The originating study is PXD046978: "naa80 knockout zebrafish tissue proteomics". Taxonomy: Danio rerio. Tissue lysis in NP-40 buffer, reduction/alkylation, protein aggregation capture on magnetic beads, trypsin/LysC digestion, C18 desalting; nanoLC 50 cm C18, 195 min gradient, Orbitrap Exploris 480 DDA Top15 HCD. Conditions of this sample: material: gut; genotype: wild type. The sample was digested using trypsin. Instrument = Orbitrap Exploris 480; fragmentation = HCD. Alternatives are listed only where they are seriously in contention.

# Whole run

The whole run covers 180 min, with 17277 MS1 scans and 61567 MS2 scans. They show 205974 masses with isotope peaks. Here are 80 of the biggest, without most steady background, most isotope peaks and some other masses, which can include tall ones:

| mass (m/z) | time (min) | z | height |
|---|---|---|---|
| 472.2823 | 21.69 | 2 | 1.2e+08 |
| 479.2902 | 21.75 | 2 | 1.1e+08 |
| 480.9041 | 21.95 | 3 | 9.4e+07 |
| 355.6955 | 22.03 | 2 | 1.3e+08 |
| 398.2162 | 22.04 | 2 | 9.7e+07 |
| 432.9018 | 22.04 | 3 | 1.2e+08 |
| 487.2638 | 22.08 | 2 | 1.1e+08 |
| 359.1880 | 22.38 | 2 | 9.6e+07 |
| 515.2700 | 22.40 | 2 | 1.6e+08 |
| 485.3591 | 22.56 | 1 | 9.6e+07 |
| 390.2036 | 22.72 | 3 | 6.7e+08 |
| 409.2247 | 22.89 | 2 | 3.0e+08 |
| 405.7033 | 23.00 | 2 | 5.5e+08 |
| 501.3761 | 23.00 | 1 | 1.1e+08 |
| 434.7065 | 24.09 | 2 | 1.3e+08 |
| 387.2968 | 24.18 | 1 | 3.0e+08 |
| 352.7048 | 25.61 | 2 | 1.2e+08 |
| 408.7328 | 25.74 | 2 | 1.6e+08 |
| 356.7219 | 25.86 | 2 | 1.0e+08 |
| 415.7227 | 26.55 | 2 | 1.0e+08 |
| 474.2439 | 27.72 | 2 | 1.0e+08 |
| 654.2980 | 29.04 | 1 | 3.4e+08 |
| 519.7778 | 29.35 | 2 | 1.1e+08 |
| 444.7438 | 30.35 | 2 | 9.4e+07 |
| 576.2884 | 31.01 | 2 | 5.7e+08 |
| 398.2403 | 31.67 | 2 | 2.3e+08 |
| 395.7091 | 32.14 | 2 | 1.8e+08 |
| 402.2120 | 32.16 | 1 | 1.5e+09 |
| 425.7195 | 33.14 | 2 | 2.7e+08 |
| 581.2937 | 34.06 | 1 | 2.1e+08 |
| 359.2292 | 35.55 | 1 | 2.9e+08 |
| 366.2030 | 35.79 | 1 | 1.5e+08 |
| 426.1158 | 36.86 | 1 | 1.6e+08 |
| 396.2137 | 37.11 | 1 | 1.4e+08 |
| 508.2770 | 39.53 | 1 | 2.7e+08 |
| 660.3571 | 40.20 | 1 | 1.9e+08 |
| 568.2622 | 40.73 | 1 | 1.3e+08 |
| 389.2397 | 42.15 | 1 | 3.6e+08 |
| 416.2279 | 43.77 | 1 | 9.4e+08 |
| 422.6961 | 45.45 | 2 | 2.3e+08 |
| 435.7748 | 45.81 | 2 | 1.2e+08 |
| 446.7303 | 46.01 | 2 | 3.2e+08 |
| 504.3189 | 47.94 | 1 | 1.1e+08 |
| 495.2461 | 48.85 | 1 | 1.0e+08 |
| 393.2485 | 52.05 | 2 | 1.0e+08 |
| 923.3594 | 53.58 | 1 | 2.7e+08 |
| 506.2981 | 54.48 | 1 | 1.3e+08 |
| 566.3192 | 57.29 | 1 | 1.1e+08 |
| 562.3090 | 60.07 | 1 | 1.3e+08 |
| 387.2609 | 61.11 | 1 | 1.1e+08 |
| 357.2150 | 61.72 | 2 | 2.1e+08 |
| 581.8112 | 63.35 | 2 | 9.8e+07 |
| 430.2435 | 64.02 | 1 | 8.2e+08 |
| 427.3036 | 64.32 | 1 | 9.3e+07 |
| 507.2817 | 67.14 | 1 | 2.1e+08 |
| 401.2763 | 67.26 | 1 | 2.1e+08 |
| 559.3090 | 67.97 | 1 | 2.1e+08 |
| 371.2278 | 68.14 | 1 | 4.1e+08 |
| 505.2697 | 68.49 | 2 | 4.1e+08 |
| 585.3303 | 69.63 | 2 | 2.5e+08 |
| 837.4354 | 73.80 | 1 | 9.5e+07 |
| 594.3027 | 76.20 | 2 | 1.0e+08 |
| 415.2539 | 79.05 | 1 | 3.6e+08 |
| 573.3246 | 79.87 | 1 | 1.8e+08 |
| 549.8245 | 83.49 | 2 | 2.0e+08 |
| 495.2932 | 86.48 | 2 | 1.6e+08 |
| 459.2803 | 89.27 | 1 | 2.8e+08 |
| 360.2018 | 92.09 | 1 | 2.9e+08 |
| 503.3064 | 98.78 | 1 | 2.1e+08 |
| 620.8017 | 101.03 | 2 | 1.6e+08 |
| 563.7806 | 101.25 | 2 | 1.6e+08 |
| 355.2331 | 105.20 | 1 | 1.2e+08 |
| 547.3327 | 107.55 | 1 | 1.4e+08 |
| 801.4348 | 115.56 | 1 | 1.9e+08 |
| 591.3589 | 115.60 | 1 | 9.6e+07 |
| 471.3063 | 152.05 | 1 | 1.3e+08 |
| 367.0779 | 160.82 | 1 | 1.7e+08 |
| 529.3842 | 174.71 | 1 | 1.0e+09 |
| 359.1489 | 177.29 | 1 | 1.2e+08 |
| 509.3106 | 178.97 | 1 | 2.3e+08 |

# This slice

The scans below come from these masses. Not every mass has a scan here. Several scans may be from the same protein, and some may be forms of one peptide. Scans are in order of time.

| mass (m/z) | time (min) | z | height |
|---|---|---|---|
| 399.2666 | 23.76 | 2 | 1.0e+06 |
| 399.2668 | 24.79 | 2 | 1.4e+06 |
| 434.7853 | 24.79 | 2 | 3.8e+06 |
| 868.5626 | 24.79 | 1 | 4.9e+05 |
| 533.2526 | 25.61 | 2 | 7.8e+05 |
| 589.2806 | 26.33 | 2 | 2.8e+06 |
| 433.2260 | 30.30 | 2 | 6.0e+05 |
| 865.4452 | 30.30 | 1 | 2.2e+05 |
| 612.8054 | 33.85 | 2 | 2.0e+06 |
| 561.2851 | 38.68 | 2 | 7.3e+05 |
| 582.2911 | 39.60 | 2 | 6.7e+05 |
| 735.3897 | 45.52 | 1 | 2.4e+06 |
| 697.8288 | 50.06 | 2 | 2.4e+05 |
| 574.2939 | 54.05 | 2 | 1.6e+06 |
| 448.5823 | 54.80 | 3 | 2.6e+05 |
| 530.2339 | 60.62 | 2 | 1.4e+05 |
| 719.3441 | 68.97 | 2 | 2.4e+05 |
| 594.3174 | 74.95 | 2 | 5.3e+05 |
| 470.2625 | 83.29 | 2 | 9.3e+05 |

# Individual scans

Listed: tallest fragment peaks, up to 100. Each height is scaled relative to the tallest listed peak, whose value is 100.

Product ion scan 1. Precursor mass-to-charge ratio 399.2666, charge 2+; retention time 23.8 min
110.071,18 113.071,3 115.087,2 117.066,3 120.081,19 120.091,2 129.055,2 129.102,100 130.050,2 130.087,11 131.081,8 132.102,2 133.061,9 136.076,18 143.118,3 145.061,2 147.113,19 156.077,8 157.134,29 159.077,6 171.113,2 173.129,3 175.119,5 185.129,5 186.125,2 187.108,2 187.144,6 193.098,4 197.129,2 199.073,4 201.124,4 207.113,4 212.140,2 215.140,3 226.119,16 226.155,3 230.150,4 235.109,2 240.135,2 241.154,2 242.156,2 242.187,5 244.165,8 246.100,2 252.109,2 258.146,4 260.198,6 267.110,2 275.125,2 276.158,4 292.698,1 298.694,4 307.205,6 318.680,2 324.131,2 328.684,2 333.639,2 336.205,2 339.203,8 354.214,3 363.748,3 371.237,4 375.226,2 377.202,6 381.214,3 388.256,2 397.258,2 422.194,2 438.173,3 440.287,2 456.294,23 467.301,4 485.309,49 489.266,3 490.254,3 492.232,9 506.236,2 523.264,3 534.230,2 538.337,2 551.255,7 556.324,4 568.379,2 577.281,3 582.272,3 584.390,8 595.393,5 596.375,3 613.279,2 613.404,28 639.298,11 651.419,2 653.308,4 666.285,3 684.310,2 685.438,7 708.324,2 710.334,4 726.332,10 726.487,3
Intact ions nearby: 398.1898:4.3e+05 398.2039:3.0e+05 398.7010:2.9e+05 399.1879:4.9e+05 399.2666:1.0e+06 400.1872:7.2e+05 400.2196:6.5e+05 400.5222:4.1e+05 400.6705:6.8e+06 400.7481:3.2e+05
First choice: ALKPQIK
Estimated confidence: 0.99
Interpreted peaks:
129.102 → y1-H2O+
130.087 → y1-NH3+
147.113 → y1+
157.134 → a2+
185.129 → b2+
197.129 → b4-NH3++
242.187 → y2-H2O+
260.198 → y2+
298.694 → y5-NH3++
307.205 → y5++
339.203 → internal-PQI
354.214 → internal-KPQ
363.748 → y6++
388.256 → y3+
467.301 → y4-H2O+
485.309 → y4+
538.337 → b5+
596.375 → y5-NH3+
613.404 → y5+
651.419 → b6+
726.487 → y6+

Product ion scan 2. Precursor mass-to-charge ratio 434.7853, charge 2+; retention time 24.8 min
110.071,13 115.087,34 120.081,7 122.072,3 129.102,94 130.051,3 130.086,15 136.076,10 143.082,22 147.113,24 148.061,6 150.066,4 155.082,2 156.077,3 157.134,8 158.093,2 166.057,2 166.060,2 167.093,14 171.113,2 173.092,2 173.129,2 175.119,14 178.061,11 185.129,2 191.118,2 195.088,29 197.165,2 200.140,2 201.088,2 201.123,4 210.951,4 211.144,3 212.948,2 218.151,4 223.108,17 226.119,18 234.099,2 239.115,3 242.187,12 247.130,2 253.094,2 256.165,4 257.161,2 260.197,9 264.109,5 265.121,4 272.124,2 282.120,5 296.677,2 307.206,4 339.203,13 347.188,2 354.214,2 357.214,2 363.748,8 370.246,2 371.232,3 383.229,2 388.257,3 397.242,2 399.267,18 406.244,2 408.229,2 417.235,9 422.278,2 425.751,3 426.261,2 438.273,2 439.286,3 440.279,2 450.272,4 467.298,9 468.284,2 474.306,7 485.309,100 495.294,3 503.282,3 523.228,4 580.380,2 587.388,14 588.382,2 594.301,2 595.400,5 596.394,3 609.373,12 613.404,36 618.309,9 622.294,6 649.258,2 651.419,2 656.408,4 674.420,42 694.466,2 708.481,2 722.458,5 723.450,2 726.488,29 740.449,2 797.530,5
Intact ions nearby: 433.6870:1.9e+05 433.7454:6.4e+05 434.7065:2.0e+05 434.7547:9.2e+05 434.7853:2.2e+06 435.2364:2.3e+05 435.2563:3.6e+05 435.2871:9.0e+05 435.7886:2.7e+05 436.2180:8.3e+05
Relative to scan 1, this peptide measures about 71.04 Da heavier. Recurring here: that scan's y1+, y2+, y3+, y4+, y5+, y5++, y6+ and y6++. Moved by the same mass: that scan's b2+ to 256.165 (b3+ here), b5+ to 609.373 (b6+ here), b6+ to 722.458 (b7+ here).
First choice: AALKPQIK
Estimated confidence: 0.99
Interpreted peaks:
115.087 → a2+
129.102 → y1-H2O+
130.086 → y1-NH3+
143.082 → b2+
147.113 → y1+
242.187 → y2-H2O+
256.165 → b3+
260.197 → y2+
296.677 → b6-NH3++
307.206 → y5++
339.203 → internal-PQI
354.214 → internal-KPQ
363.748 → y6++
370.246 → y3-H2O+
371.232 → y3-NH3+
388.257 → y3+
399.267 → y7++
467.298 → y4-H2O+
468.284 → y4-NH3+
485.309 → y4+
609.373 → b6+
613.404 → y5+
694.466 → a7+
722.458 → b7+
726.488 → y6+
797.530 → y7+

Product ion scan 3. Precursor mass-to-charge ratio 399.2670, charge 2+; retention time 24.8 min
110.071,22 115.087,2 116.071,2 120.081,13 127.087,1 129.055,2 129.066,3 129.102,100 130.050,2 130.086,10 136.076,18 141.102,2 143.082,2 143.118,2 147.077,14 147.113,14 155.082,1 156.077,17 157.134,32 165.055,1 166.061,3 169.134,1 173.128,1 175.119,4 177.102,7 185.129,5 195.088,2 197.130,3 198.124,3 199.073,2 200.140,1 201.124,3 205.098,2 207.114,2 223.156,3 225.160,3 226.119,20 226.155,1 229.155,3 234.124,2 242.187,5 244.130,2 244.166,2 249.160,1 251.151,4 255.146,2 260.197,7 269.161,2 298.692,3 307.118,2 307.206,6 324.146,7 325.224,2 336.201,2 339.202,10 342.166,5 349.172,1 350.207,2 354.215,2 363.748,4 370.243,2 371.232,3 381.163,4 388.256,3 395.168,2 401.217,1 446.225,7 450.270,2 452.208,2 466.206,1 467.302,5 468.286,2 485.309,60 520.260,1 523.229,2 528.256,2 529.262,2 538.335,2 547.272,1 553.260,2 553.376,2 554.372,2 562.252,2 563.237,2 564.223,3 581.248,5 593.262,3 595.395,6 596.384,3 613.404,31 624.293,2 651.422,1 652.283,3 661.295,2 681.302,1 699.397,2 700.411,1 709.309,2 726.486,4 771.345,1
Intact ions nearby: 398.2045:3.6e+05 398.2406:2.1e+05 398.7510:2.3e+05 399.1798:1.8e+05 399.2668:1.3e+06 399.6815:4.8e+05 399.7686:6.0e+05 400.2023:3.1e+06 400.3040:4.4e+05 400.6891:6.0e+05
The same precursor as scan 1. The peaks in common include scan 1's y1+, y2+, y3+, y4+, y5+, y5++, y6+ and y6++.
First choice: ALKPQIK
Estimated confidence: 0.99
Interpreted peaks:
129.102 → y1-H2O+
130.086 → y1-NH3+
147.113 → y1+
157.134 → a2+
185.129 → b2+
197.130 → b4-NH3++
242.187 → y2-H2O+
260.197 → y2+
298.692 → y5-NH3++
307.206 → y5++
339.202 → internal-PQI
354.215 → internal-KPQ
363.748 → y6++
370.243 → y3-H2O+
371.232 → y3-NH3+
388.256 → y3+
467.302 → y4-H2O+
468.286 → y4-NH3+
485.309 → y4+
538.335 → b5+
613.404 → y5+
651.422 → b6+
726.486 → y6+

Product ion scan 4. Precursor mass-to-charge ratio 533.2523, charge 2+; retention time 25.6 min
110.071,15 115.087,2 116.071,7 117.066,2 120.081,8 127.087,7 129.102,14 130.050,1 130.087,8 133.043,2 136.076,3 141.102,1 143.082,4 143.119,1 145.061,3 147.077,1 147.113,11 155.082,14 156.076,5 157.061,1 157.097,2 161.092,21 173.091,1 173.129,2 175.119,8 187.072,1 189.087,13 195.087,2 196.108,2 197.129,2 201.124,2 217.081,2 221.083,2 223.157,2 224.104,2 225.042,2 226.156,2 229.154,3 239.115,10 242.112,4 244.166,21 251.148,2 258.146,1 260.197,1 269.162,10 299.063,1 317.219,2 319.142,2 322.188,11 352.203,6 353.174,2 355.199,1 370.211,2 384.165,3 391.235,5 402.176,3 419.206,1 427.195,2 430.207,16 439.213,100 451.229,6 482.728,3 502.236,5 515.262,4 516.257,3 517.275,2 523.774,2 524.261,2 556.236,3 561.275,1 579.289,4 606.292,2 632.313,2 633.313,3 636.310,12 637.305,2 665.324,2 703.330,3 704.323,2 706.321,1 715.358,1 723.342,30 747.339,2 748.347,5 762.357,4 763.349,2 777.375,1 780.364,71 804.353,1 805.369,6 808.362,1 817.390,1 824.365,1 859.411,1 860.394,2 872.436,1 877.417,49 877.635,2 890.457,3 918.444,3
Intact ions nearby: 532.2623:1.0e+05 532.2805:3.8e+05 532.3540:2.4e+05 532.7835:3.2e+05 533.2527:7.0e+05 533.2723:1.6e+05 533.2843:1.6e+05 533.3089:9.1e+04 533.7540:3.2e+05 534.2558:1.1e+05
First choice: TSPGSGQEFR
Estimated confidence: 0.99
Interpreted peaks:
117.066 → internal-GS-CO
120.081 → imm(F)
127.087 → internal-PG-CO
145.061 → internal-GS
155.082 → internal-PG
161.092 → a2+
175.119 → y1+
189.087 → b2+
224.104 → internal-SPG-H2O
242.112 → internal-SPG
258.146 → a3+
322.188 → y2+
353.174 → y6-H2O++
427.195 → internal-PGSGQ
430.207 → y8-H2O++
439.213 → y8++
451.229 → y3+
482.728 → y9++
556.236 → internal-PGSGQE
561.275 → y4-H2O+
579.289 → y4+
636.310 → y5+
706.321 → y6-NH3+
723.342 → y6+
762.357 → y7-H2O+
780.364 → y7+
859.411 → y8-H2O+
860.394 → y8-NH3+
877.417 → y8+

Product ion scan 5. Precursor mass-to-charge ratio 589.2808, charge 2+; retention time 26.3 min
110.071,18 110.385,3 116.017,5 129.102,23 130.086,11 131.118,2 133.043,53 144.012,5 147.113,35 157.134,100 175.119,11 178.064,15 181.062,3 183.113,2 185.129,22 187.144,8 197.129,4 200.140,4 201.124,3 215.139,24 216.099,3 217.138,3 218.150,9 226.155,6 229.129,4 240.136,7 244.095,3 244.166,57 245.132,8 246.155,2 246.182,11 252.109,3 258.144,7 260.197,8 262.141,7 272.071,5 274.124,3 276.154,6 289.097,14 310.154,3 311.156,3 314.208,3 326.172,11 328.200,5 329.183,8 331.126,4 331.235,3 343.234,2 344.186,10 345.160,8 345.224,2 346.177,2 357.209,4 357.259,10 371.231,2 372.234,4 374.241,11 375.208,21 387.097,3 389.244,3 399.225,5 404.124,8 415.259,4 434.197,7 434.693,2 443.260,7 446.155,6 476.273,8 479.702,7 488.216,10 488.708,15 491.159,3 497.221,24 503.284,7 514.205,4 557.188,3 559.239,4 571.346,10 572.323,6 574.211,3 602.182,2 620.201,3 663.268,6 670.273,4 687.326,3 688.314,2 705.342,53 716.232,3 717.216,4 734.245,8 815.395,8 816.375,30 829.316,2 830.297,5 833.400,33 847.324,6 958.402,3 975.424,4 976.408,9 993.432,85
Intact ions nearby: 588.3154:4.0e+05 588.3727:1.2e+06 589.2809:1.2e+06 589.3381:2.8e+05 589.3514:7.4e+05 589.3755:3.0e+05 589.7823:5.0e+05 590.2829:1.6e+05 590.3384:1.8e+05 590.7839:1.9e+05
First choice: AIC(cam)QDSENIK
Estimated confidence: 0.99
Interpreted peaks:
129.102 → y1-H2O+
130.086 → y1-NH3+
133.043 → imm(C(cam))
147.113 → y1+
157.134 → a2+
185.129 → b2+
216.099 → internal-QD-CO
244.095 → internal-QD
260.197 → y2+
274.124 → internal-IC(cam)
289.097 → internal-C(cam)Q
331.126 → internal-QDS
345.160 → b3+
374.241 → y3+
404.124 → internal-C(cam)QD
446.155 → internal-DSEN
488.216 → y8-H2O++
488.708 → y8-NH3++
491.159 → internal-C(cam)QDS
497.221 → y8++
503.284 → y4+
687.326 → y6-H2O+
688.314 → y6-NH3+
705.342 → y6+
815.395 → y7-H2O+
816.375 → y7-NH3+
833.400 → y7+
975.424 → y8-H2O+
976.408 → y8-NH3+
993.432 → y8+

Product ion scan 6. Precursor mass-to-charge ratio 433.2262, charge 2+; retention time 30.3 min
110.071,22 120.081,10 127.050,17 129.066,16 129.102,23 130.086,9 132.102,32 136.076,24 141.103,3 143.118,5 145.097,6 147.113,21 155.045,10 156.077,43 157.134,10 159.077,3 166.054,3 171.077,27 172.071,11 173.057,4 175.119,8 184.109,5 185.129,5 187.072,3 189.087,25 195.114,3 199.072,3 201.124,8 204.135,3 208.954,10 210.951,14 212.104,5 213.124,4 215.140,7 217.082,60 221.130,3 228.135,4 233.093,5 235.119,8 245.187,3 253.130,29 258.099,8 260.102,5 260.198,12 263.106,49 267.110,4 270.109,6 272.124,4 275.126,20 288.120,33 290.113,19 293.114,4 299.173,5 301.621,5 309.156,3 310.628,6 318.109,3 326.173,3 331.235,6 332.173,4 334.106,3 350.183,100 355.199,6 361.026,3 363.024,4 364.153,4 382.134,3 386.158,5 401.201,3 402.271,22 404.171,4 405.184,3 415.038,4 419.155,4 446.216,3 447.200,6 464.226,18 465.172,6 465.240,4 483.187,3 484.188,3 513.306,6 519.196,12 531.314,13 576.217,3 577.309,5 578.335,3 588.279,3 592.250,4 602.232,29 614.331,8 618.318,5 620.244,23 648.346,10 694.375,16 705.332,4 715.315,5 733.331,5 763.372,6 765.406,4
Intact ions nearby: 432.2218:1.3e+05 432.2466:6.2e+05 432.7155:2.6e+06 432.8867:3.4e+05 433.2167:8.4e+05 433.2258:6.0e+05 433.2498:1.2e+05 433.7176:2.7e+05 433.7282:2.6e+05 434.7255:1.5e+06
First choice: GNYEAALK
Estimated confidence: 0.90
Interpreted peaks:
129.102 → y1-H2O+
130.086 → y1-NH3+
136.076 → imm(Y)
147.113 → y1+
155.045 → b2-NH3+
172.071 → b2+
260.198 → y2+
318.109 → b3-NH3+
331.235 → y3+
402.271 → y4+
513.306 → y5-H2O+
531.314 → y5+
694.375 → y6+

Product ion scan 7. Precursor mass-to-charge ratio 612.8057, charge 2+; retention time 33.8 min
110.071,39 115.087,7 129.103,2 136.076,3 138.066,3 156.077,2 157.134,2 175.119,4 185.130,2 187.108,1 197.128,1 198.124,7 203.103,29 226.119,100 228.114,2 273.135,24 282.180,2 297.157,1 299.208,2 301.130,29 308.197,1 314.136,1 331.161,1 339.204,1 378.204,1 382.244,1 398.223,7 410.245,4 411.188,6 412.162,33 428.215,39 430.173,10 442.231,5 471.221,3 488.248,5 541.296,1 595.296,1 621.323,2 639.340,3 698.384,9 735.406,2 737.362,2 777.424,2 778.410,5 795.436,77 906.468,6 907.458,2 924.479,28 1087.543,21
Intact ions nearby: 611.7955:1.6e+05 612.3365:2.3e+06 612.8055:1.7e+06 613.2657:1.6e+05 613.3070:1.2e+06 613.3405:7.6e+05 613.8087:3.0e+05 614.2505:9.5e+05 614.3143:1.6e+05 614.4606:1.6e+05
First choice: HYEPPLPSER
Estimated confidence: 0.99
Interpreted peaks:
110.071 → imm(H)
136.076 → imm(Y)
175.119 → y1+
273.135 → a2+
301.130 → b2+
308.197 → internal-PPL
314.136 → internal-PSE
398.223 → y7++
412.162 → b3-H2O+
430.173 → b3+
471.221 → y4-NH3+
488.248 → y4+
621.323 → internal-PPLPSE
698.384 → y6+
737.362 → b6+
777.424 → y7-H2O+
778.410 → y7-NH3+
795.436 → y7+
906.468 → y8-H2O+
907.458 → y8-NH3+
924.479 → y8+
1087.543 → y9+

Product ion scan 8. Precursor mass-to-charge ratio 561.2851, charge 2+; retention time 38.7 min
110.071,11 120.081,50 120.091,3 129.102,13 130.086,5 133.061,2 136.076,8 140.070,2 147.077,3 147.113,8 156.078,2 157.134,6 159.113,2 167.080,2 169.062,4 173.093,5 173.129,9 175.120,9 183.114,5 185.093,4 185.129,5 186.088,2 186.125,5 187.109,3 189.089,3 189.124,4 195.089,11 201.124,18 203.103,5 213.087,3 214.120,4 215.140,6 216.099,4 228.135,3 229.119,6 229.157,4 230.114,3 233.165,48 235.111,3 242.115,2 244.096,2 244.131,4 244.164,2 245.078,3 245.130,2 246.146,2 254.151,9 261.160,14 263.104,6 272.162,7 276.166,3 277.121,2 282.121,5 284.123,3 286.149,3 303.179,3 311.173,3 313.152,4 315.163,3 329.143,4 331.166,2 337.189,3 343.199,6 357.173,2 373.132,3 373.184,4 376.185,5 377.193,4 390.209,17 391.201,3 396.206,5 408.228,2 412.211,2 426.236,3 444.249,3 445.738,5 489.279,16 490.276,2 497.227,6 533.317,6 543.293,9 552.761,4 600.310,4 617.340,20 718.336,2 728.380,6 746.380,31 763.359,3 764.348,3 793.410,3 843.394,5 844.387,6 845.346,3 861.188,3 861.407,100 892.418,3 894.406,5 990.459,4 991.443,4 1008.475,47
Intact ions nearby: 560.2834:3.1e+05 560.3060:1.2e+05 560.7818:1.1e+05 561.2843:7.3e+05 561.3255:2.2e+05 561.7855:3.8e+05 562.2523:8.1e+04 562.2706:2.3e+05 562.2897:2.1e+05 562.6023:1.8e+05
First choice: IFDEQVSQR
Estimated confidence: 0.99
Interpreted peaks:
120.081 → imm(F)
159.113 → internal-VS-CO
175.120 → y1+
187.109 → internal-VS
216.099 → internal-SQ
228.135 → internal-QV
233.165 → a2+
245.078 → internal-DE
261.160 → b2+
263.104 → internal-FD
286.149 → y2-NH3+
303.179 → y2+
373.184 → y3-NH3+
376.185 → b3+
390.209 → y3+
489.279 → y4+
600.310 → y5-NH3+
617.340 → y5+
746.380 → y6+
843.394 → y7-H2O+
844.387 → y7-NH3+
861.407 → y7+
990.459 → y8-H2O+
991.443 → y8-NH3+
1008.475 → y8+

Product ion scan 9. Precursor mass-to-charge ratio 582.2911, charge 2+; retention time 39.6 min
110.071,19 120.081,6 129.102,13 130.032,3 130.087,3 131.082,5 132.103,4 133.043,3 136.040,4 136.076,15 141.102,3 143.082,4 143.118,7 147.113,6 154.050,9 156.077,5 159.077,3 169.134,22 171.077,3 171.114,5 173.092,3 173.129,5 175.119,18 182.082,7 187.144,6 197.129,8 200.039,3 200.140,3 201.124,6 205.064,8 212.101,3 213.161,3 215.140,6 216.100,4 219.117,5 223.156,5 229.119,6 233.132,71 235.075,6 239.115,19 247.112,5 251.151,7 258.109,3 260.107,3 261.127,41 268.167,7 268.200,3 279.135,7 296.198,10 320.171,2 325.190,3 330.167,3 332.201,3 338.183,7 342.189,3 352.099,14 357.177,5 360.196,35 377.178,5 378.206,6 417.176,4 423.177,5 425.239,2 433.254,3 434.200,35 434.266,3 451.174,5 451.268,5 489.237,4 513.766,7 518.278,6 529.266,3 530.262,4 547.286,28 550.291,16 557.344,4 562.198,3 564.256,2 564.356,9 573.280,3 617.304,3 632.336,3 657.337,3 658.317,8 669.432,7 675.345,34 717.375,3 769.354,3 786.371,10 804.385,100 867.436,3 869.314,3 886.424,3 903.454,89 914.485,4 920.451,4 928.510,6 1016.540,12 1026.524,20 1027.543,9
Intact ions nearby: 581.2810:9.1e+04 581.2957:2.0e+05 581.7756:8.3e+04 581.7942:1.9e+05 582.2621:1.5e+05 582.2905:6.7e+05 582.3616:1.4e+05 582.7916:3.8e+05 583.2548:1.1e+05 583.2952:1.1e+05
First choice: M(ox)LVEQIGSDR
Estimated confidence: 0.99
Interpreted peaks:
143.118 → internal-IG-CO
171.114 → internal-IG
175.119 → y1+
197.129 → b2-CH4SO+
201.124 → internal-VE-CO
213.161 → internal-LV
229.119 → internal-VE
233.132 → a2+
258.109 → internal-EQ
261.127 → b2+
296.198 → b3-CH4SO+
332.201 → a3+
342.189 → b3-H2O+
357.177 → internal-VEQ
360.196 → b3+
377.178 → y3+
417.176 → y4-NH3+
425.239 → b4-CH4SO+
434.200 → y4+
489.237 → b4+
530.262 → y5-NH3+
547.286 → y5+
550.291 → precursor-CH4SO++
573.280 → precursor-H2O++
617.304 → b5+
657.337 → y6-H2O+
658.317 → y6-NH3+
675.345 → y6+
786.371 → y7-H2O+
804.385 → y7+
886.424 → y8-NH3+
903.454 → y8+
1016.540 → y9+

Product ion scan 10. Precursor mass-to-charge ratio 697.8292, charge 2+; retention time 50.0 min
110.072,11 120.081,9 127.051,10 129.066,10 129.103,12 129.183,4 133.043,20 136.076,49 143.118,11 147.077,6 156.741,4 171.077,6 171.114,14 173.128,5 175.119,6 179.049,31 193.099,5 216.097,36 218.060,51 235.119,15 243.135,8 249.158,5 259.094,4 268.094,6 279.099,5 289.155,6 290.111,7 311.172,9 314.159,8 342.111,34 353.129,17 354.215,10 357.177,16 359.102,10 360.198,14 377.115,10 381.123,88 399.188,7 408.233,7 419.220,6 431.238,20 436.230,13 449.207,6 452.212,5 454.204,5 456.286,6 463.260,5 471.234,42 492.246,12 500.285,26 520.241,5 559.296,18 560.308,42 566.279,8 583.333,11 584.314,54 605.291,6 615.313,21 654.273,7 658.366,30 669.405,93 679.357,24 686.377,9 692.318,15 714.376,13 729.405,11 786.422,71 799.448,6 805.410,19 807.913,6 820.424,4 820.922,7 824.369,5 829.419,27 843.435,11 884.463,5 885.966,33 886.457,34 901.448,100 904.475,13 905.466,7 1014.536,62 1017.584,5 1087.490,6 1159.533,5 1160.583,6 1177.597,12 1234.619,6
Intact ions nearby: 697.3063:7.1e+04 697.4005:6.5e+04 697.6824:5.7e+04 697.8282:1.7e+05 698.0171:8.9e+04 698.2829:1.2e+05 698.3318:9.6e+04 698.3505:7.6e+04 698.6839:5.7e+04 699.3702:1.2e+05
First choice: C(cam)GYLDGAVQAGQR
Estimated confidence: 0.99
Interpreted peaks:
133.043 → a1+
136.076 → imm(Y)
175.119 → y1+
218.060 → b2+
353.129 → a3+
357.177 → internal-LDGA
360.198 → y3+
381.123 → b3+
431.238 → y4+
449.207 → internal-GYLD
559.296 → y5+
658.366 → y6+
729.405 → y7+
786.422 → y8+
901.448 → y9+
1014.536 → y10+
1177.597 → y11+
1234.619 → y12+

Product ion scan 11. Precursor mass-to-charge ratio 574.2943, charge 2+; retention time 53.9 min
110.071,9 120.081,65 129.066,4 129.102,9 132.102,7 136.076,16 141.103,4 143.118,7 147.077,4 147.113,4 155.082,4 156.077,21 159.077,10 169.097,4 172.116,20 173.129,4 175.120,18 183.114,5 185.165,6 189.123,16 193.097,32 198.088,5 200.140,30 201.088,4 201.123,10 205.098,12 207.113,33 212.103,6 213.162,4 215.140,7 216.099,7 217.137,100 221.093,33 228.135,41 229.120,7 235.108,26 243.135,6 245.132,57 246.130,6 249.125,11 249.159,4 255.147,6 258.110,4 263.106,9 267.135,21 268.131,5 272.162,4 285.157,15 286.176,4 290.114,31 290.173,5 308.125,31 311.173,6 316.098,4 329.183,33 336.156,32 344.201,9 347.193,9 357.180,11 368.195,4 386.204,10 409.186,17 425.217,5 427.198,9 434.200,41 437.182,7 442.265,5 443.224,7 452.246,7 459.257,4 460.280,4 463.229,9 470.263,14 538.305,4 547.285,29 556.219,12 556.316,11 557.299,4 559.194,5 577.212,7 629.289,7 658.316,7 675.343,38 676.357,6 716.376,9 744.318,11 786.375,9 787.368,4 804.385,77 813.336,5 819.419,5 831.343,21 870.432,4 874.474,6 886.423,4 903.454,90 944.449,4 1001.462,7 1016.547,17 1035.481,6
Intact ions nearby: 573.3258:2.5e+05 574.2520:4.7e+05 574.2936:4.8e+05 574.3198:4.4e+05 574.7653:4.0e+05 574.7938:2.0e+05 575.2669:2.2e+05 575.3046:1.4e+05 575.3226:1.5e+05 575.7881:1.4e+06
Against scan 9, the neutral mass is about 15.99 Da lighter. The peaks in common include that scan's y1+, y4+, y5+, y6+, y7+, y8+ and y9+. Shifted by that mass: that scan's b2+ to 245.132, b3+ to 344.201.
First choice: MLVEQIGSDR
Estimated confidence: 0.99
Interpreted peaks:
175.120 → y1+
217.137 → a2+
245.132 → b2+
344.201 → b3+
357.180 → internal-VEQ
386.204 → internal-QIGS
434.200 → y4+
443.224 → y8-H2O++
470.263 → internal-LVEQ
547.285 → y5+
658.316 → y6-NH3+
675.343 → y6+
786.375 → y7-H2O+
804.385 → y7+
886.423 → y8-NH3+
903.454 → y8+
1016.547 → y9+

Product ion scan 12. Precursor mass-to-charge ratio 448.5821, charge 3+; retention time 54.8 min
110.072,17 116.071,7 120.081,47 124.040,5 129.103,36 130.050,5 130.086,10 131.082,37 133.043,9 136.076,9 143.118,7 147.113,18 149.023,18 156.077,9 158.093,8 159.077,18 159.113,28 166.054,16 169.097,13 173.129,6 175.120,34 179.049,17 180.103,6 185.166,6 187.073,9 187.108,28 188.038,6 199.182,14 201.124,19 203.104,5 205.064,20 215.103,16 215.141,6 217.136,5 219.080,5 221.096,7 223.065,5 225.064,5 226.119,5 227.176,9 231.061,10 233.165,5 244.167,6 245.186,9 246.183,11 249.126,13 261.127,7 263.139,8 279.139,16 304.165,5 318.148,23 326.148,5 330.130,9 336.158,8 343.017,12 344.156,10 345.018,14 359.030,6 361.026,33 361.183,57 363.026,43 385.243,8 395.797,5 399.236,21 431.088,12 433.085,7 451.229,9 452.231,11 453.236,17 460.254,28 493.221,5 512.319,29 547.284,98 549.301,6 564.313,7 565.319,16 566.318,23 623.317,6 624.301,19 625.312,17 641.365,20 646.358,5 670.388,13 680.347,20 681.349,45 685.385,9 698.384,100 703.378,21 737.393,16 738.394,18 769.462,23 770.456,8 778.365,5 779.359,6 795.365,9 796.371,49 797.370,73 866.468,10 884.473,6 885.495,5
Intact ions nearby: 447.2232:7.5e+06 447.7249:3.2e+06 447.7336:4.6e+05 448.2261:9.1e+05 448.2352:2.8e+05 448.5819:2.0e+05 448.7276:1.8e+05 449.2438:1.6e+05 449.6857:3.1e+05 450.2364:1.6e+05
First choice: RLELEGVSVGER
Estimated confidence: 0.99
Interpreted peaks:
158.093 → y1-NH3+
175.120 → y1+
304.165 → y2+
344.156 → y3-NH3+
361.183 → y3+
399.236 → b3+
460.254 → y4+
512.319 → b4+
547.284 → y5+
641.365 → b5+
646.358 → y6+
670.388 → a6+
681.349 → b6-NH3+
698.384 → b6+
703.378 → y7+
866.468 → b8-H2O+

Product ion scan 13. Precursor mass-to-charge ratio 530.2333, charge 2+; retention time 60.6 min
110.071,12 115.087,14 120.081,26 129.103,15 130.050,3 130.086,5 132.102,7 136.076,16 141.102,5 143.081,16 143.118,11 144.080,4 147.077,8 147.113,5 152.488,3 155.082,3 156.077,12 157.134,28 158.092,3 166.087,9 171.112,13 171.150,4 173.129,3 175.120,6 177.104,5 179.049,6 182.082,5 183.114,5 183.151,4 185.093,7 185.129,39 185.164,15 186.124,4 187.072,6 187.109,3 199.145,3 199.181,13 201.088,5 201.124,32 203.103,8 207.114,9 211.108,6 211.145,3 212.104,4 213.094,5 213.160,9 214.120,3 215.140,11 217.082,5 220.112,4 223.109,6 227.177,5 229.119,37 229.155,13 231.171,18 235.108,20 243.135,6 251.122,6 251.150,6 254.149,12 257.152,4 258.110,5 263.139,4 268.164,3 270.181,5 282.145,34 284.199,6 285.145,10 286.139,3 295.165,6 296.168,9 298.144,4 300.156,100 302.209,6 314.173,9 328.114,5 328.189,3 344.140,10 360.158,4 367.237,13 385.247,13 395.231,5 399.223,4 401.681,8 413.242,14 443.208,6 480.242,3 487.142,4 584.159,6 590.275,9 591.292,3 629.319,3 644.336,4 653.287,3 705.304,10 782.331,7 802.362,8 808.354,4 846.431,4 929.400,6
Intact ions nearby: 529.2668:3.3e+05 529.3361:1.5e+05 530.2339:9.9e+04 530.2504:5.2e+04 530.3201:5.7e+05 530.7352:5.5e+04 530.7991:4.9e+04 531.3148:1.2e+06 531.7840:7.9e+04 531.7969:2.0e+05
First choice: AADPDFVMGH
Estimated confidence: 0.90
Interpreted peaks:
110.071 → imm(H)
115.087 → a2+
120.081 → imm(F)
143.081 → b2+
156.077 → y1+
258.110 → b3+
344.140 → y3+
401.681 → y7++
443.208 → y4+
590.275 → y5+
705.304 → y6+
802.362 → y7+

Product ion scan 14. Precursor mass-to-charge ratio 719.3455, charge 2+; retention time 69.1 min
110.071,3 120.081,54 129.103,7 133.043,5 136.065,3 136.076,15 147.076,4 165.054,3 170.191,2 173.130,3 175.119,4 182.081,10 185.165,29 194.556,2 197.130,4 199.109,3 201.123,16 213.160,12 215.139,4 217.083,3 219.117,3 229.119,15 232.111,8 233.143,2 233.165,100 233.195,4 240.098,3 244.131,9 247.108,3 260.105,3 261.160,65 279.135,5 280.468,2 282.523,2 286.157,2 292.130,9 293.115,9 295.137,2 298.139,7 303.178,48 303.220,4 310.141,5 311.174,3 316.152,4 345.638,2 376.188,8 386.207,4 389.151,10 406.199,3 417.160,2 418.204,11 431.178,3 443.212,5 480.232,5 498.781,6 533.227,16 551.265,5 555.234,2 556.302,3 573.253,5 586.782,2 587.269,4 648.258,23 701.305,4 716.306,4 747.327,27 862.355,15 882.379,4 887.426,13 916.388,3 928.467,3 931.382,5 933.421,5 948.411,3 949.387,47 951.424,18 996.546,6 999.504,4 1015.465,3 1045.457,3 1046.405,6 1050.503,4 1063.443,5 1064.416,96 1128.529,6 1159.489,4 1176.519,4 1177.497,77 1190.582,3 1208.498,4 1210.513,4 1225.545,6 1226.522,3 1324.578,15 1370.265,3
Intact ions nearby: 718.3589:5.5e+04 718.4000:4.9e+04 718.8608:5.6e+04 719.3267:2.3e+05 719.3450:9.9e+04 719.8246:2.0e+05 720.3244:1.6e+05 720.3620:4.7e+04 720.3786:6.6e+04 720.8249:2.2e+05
First choice: IVDDLKDEAEQY
Estimated confidence: 0.80
Runners-up: anything else - 0.20
Interpreted peaks:
136.076 → imm(Y)
182.081 → y1+
185.165 → a2+
213.160 → b2+
292.130 → y2-H2O+
293.115 → y2-NH3+
310.141 → y2+
443.212 → b4+
556.302 → b5+
882.379 → y7+
928.467 → b8+
999.504 → b9+
1128.529 → b10+
1208.498 → y10-NH3+
1225.545 → y10+
1324.578 → y11+

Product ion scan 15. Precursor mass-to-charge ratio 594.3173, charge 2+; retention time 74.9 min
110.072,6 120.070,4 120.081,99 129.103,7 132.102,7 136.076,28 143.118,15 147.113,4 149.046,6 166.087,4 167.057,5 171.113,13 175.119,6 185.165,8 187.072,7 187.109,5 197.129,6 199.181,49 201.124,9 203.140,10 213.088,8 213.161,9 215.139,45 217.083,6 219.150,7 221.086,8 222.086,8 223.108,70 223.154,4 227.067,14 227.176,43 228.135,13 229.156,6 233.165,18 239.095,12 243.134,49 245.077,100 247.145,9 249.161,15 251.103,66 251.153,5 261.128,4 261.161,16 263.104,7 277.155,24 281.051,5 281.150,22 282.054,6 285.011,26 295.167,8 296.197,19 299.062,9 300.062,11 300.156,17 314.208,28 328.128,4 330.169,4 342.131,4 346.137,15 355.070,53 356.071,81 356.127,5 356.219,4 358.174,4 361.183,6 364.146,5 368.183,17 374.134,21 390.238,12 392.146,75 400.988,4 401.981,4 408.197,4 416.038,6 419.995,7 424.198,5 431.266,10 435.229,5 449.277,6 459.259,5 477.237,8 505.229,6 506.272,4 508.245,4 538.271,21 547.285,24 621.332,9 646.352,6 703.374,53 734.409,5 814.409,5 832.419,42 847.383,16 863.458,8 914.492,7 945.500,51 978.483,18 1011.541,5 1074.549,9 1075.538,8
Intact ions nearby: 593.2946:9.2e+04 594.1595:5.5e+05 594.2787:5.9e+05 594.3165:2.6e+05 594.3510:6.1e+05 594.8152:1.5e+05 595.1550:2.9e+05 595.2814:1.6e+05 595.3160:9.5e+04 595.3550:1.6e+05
Relative to scan 12, this peptide measures about 156.10 Da lighter. Shared peaks include scan 12's y1+, y3+, y5+, y6+ and y7+. Moved by the same mass: scan 12's b3+ to 243.134 (b2+ here), b4+ to 356.219 (b3+ here).
First choice: LELEGVSVGER
Estimated confidence: 0.99
Interpreted peaks:
175.119 → y1+
215.139 → a2+
243.134 → b2+
356.219 → b3+
361.183 → y3+
408.197 → y8-NH3++
547.285 → y5+
646.352 → y6+
703.374 → y7+
814.409 → y8-H2O+
832.419 → y8+
945.500 → y9+
1074.549 → y10+

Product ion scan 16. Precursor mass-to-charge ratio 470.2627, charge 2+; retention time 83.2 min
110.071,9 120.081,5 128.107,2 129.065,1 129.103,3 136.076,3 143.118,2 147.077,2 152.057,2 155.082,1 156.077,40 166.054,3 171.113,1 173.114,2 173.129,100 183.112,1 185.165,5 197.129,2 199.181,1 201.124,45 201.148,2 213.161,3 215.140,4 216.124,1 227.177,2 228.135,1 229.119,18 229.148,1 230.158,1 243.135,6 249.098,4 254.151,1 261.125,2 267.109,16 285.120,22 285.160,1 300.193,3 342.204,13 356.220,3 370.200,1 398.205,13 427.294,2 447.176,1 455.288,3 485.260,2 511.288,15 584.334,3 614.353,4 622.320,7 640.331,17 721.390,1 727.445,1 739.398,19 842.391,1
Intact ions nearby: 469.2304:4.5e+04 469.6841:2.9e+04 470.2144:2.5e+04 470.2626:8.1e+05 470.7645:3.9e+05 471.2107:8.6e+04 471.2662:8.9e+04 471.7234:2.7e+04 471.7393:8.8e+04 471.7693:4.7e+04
First choice: SLVEIIEH
Estimated confidence: 0.99
Interpreted peaks:
110.071 → imm(H)
156.077 → y1+
173.129 → a2+
183.112 → b2-H2O+
185.165 → internal-LV-CO
199.181 → internal-II-CO
201.124 → b2+
213.161 → internal-LV
215.140 → internal-EI-CO
227.177 → internal-II
229.119 → internal-VE
243.135 → internal-EI
267.109 → y2-H2O+
285.120 → y2+
300.193 → b3+
342.204 → internal-LVE
356.220 → internal-EII
370.200 → y6++
398.205 → y3+
455.288 → internal-LVEI
485.260 → internal-EIIE
511.288 → y4+
622.320 → y5-H2O+
640.331 → y5+
721.390 → y6-H2O+
739.398 → y6+

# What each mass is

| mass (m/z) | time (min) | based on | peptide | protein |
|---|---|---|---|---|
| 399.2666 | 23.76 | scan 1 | ALKPQIK | atp5f1e |
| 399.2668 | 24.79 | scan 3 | ALKPQIK | atp5f1e |
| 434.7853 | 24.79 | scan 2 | AALKPQIK | atp5f1e |
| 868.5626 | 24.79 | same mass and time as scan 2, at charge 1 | AALKPQIK | atp5f1e |
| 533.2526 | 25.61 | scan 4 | TSPGSGQEFR | si:ch211-127i16.2 |
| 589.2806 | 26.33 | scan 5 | AIC(cam)QDSENIK | si:ch211-127i16.2 |
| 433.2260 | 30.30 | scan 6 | GNYEAALK | ttc38 |
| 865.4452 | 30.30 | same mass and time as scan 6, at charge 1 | GNYEAALK | ttc38 |
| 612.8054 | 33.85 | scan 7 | HYEPPLPSER | si:ch211-127i16.2 |
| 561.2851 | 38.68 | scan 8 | IFDEQVSQR | ttc38 |
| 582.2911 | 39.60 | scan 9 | M(ox)LVEQIGSDR | si:ch211-127i16.2 |
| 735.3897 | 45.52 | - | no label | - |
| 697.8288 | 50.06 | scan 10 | C(cam)GYLDGAVQAGQR | si:ch211-127i16.2 |
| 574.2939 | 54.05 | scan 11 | MLVEQIGSDR | si:ch211-127i16.2 |
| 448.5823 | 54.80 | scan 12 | RLELEGVSVGER | ttc38 |
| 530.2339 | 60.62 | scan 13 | AADPDFVMGH | ttc38 |
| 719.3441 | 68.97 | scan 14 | IVDDLKDEAEQY (uncertain) | sf3b1, if the peptide is right |
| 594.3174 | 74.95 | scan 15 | LELEGVSVGER | ttc38 |
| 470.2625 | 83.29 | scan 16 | SLVEIIEH | sf3b1 |

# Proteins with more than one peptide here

- Scans 1, 2 and 3: 2 peptides of ATP synthase F1 subunit epsilon (atp5f1e, F8W3H2). These scans cover residues 25-32 of its 51 residues.
- Scans 4, 5, 7, 9, 10 and 11: 5 peptides of Amine oxidase (si:ch211-127i16.2, A0A8M9Q381). These scans cover residues 209-218, 229-238, 247-256, 282-291 and 441-453 of its 523 residues.
- Scans 6, 8, 12, 13 and 15: 5 peptides of Tetratricopeptide repeat protein 38 (ttc38, A3KPN8). These scans cover residues 58-67, 265-281 and 300-311 of its 466 residues.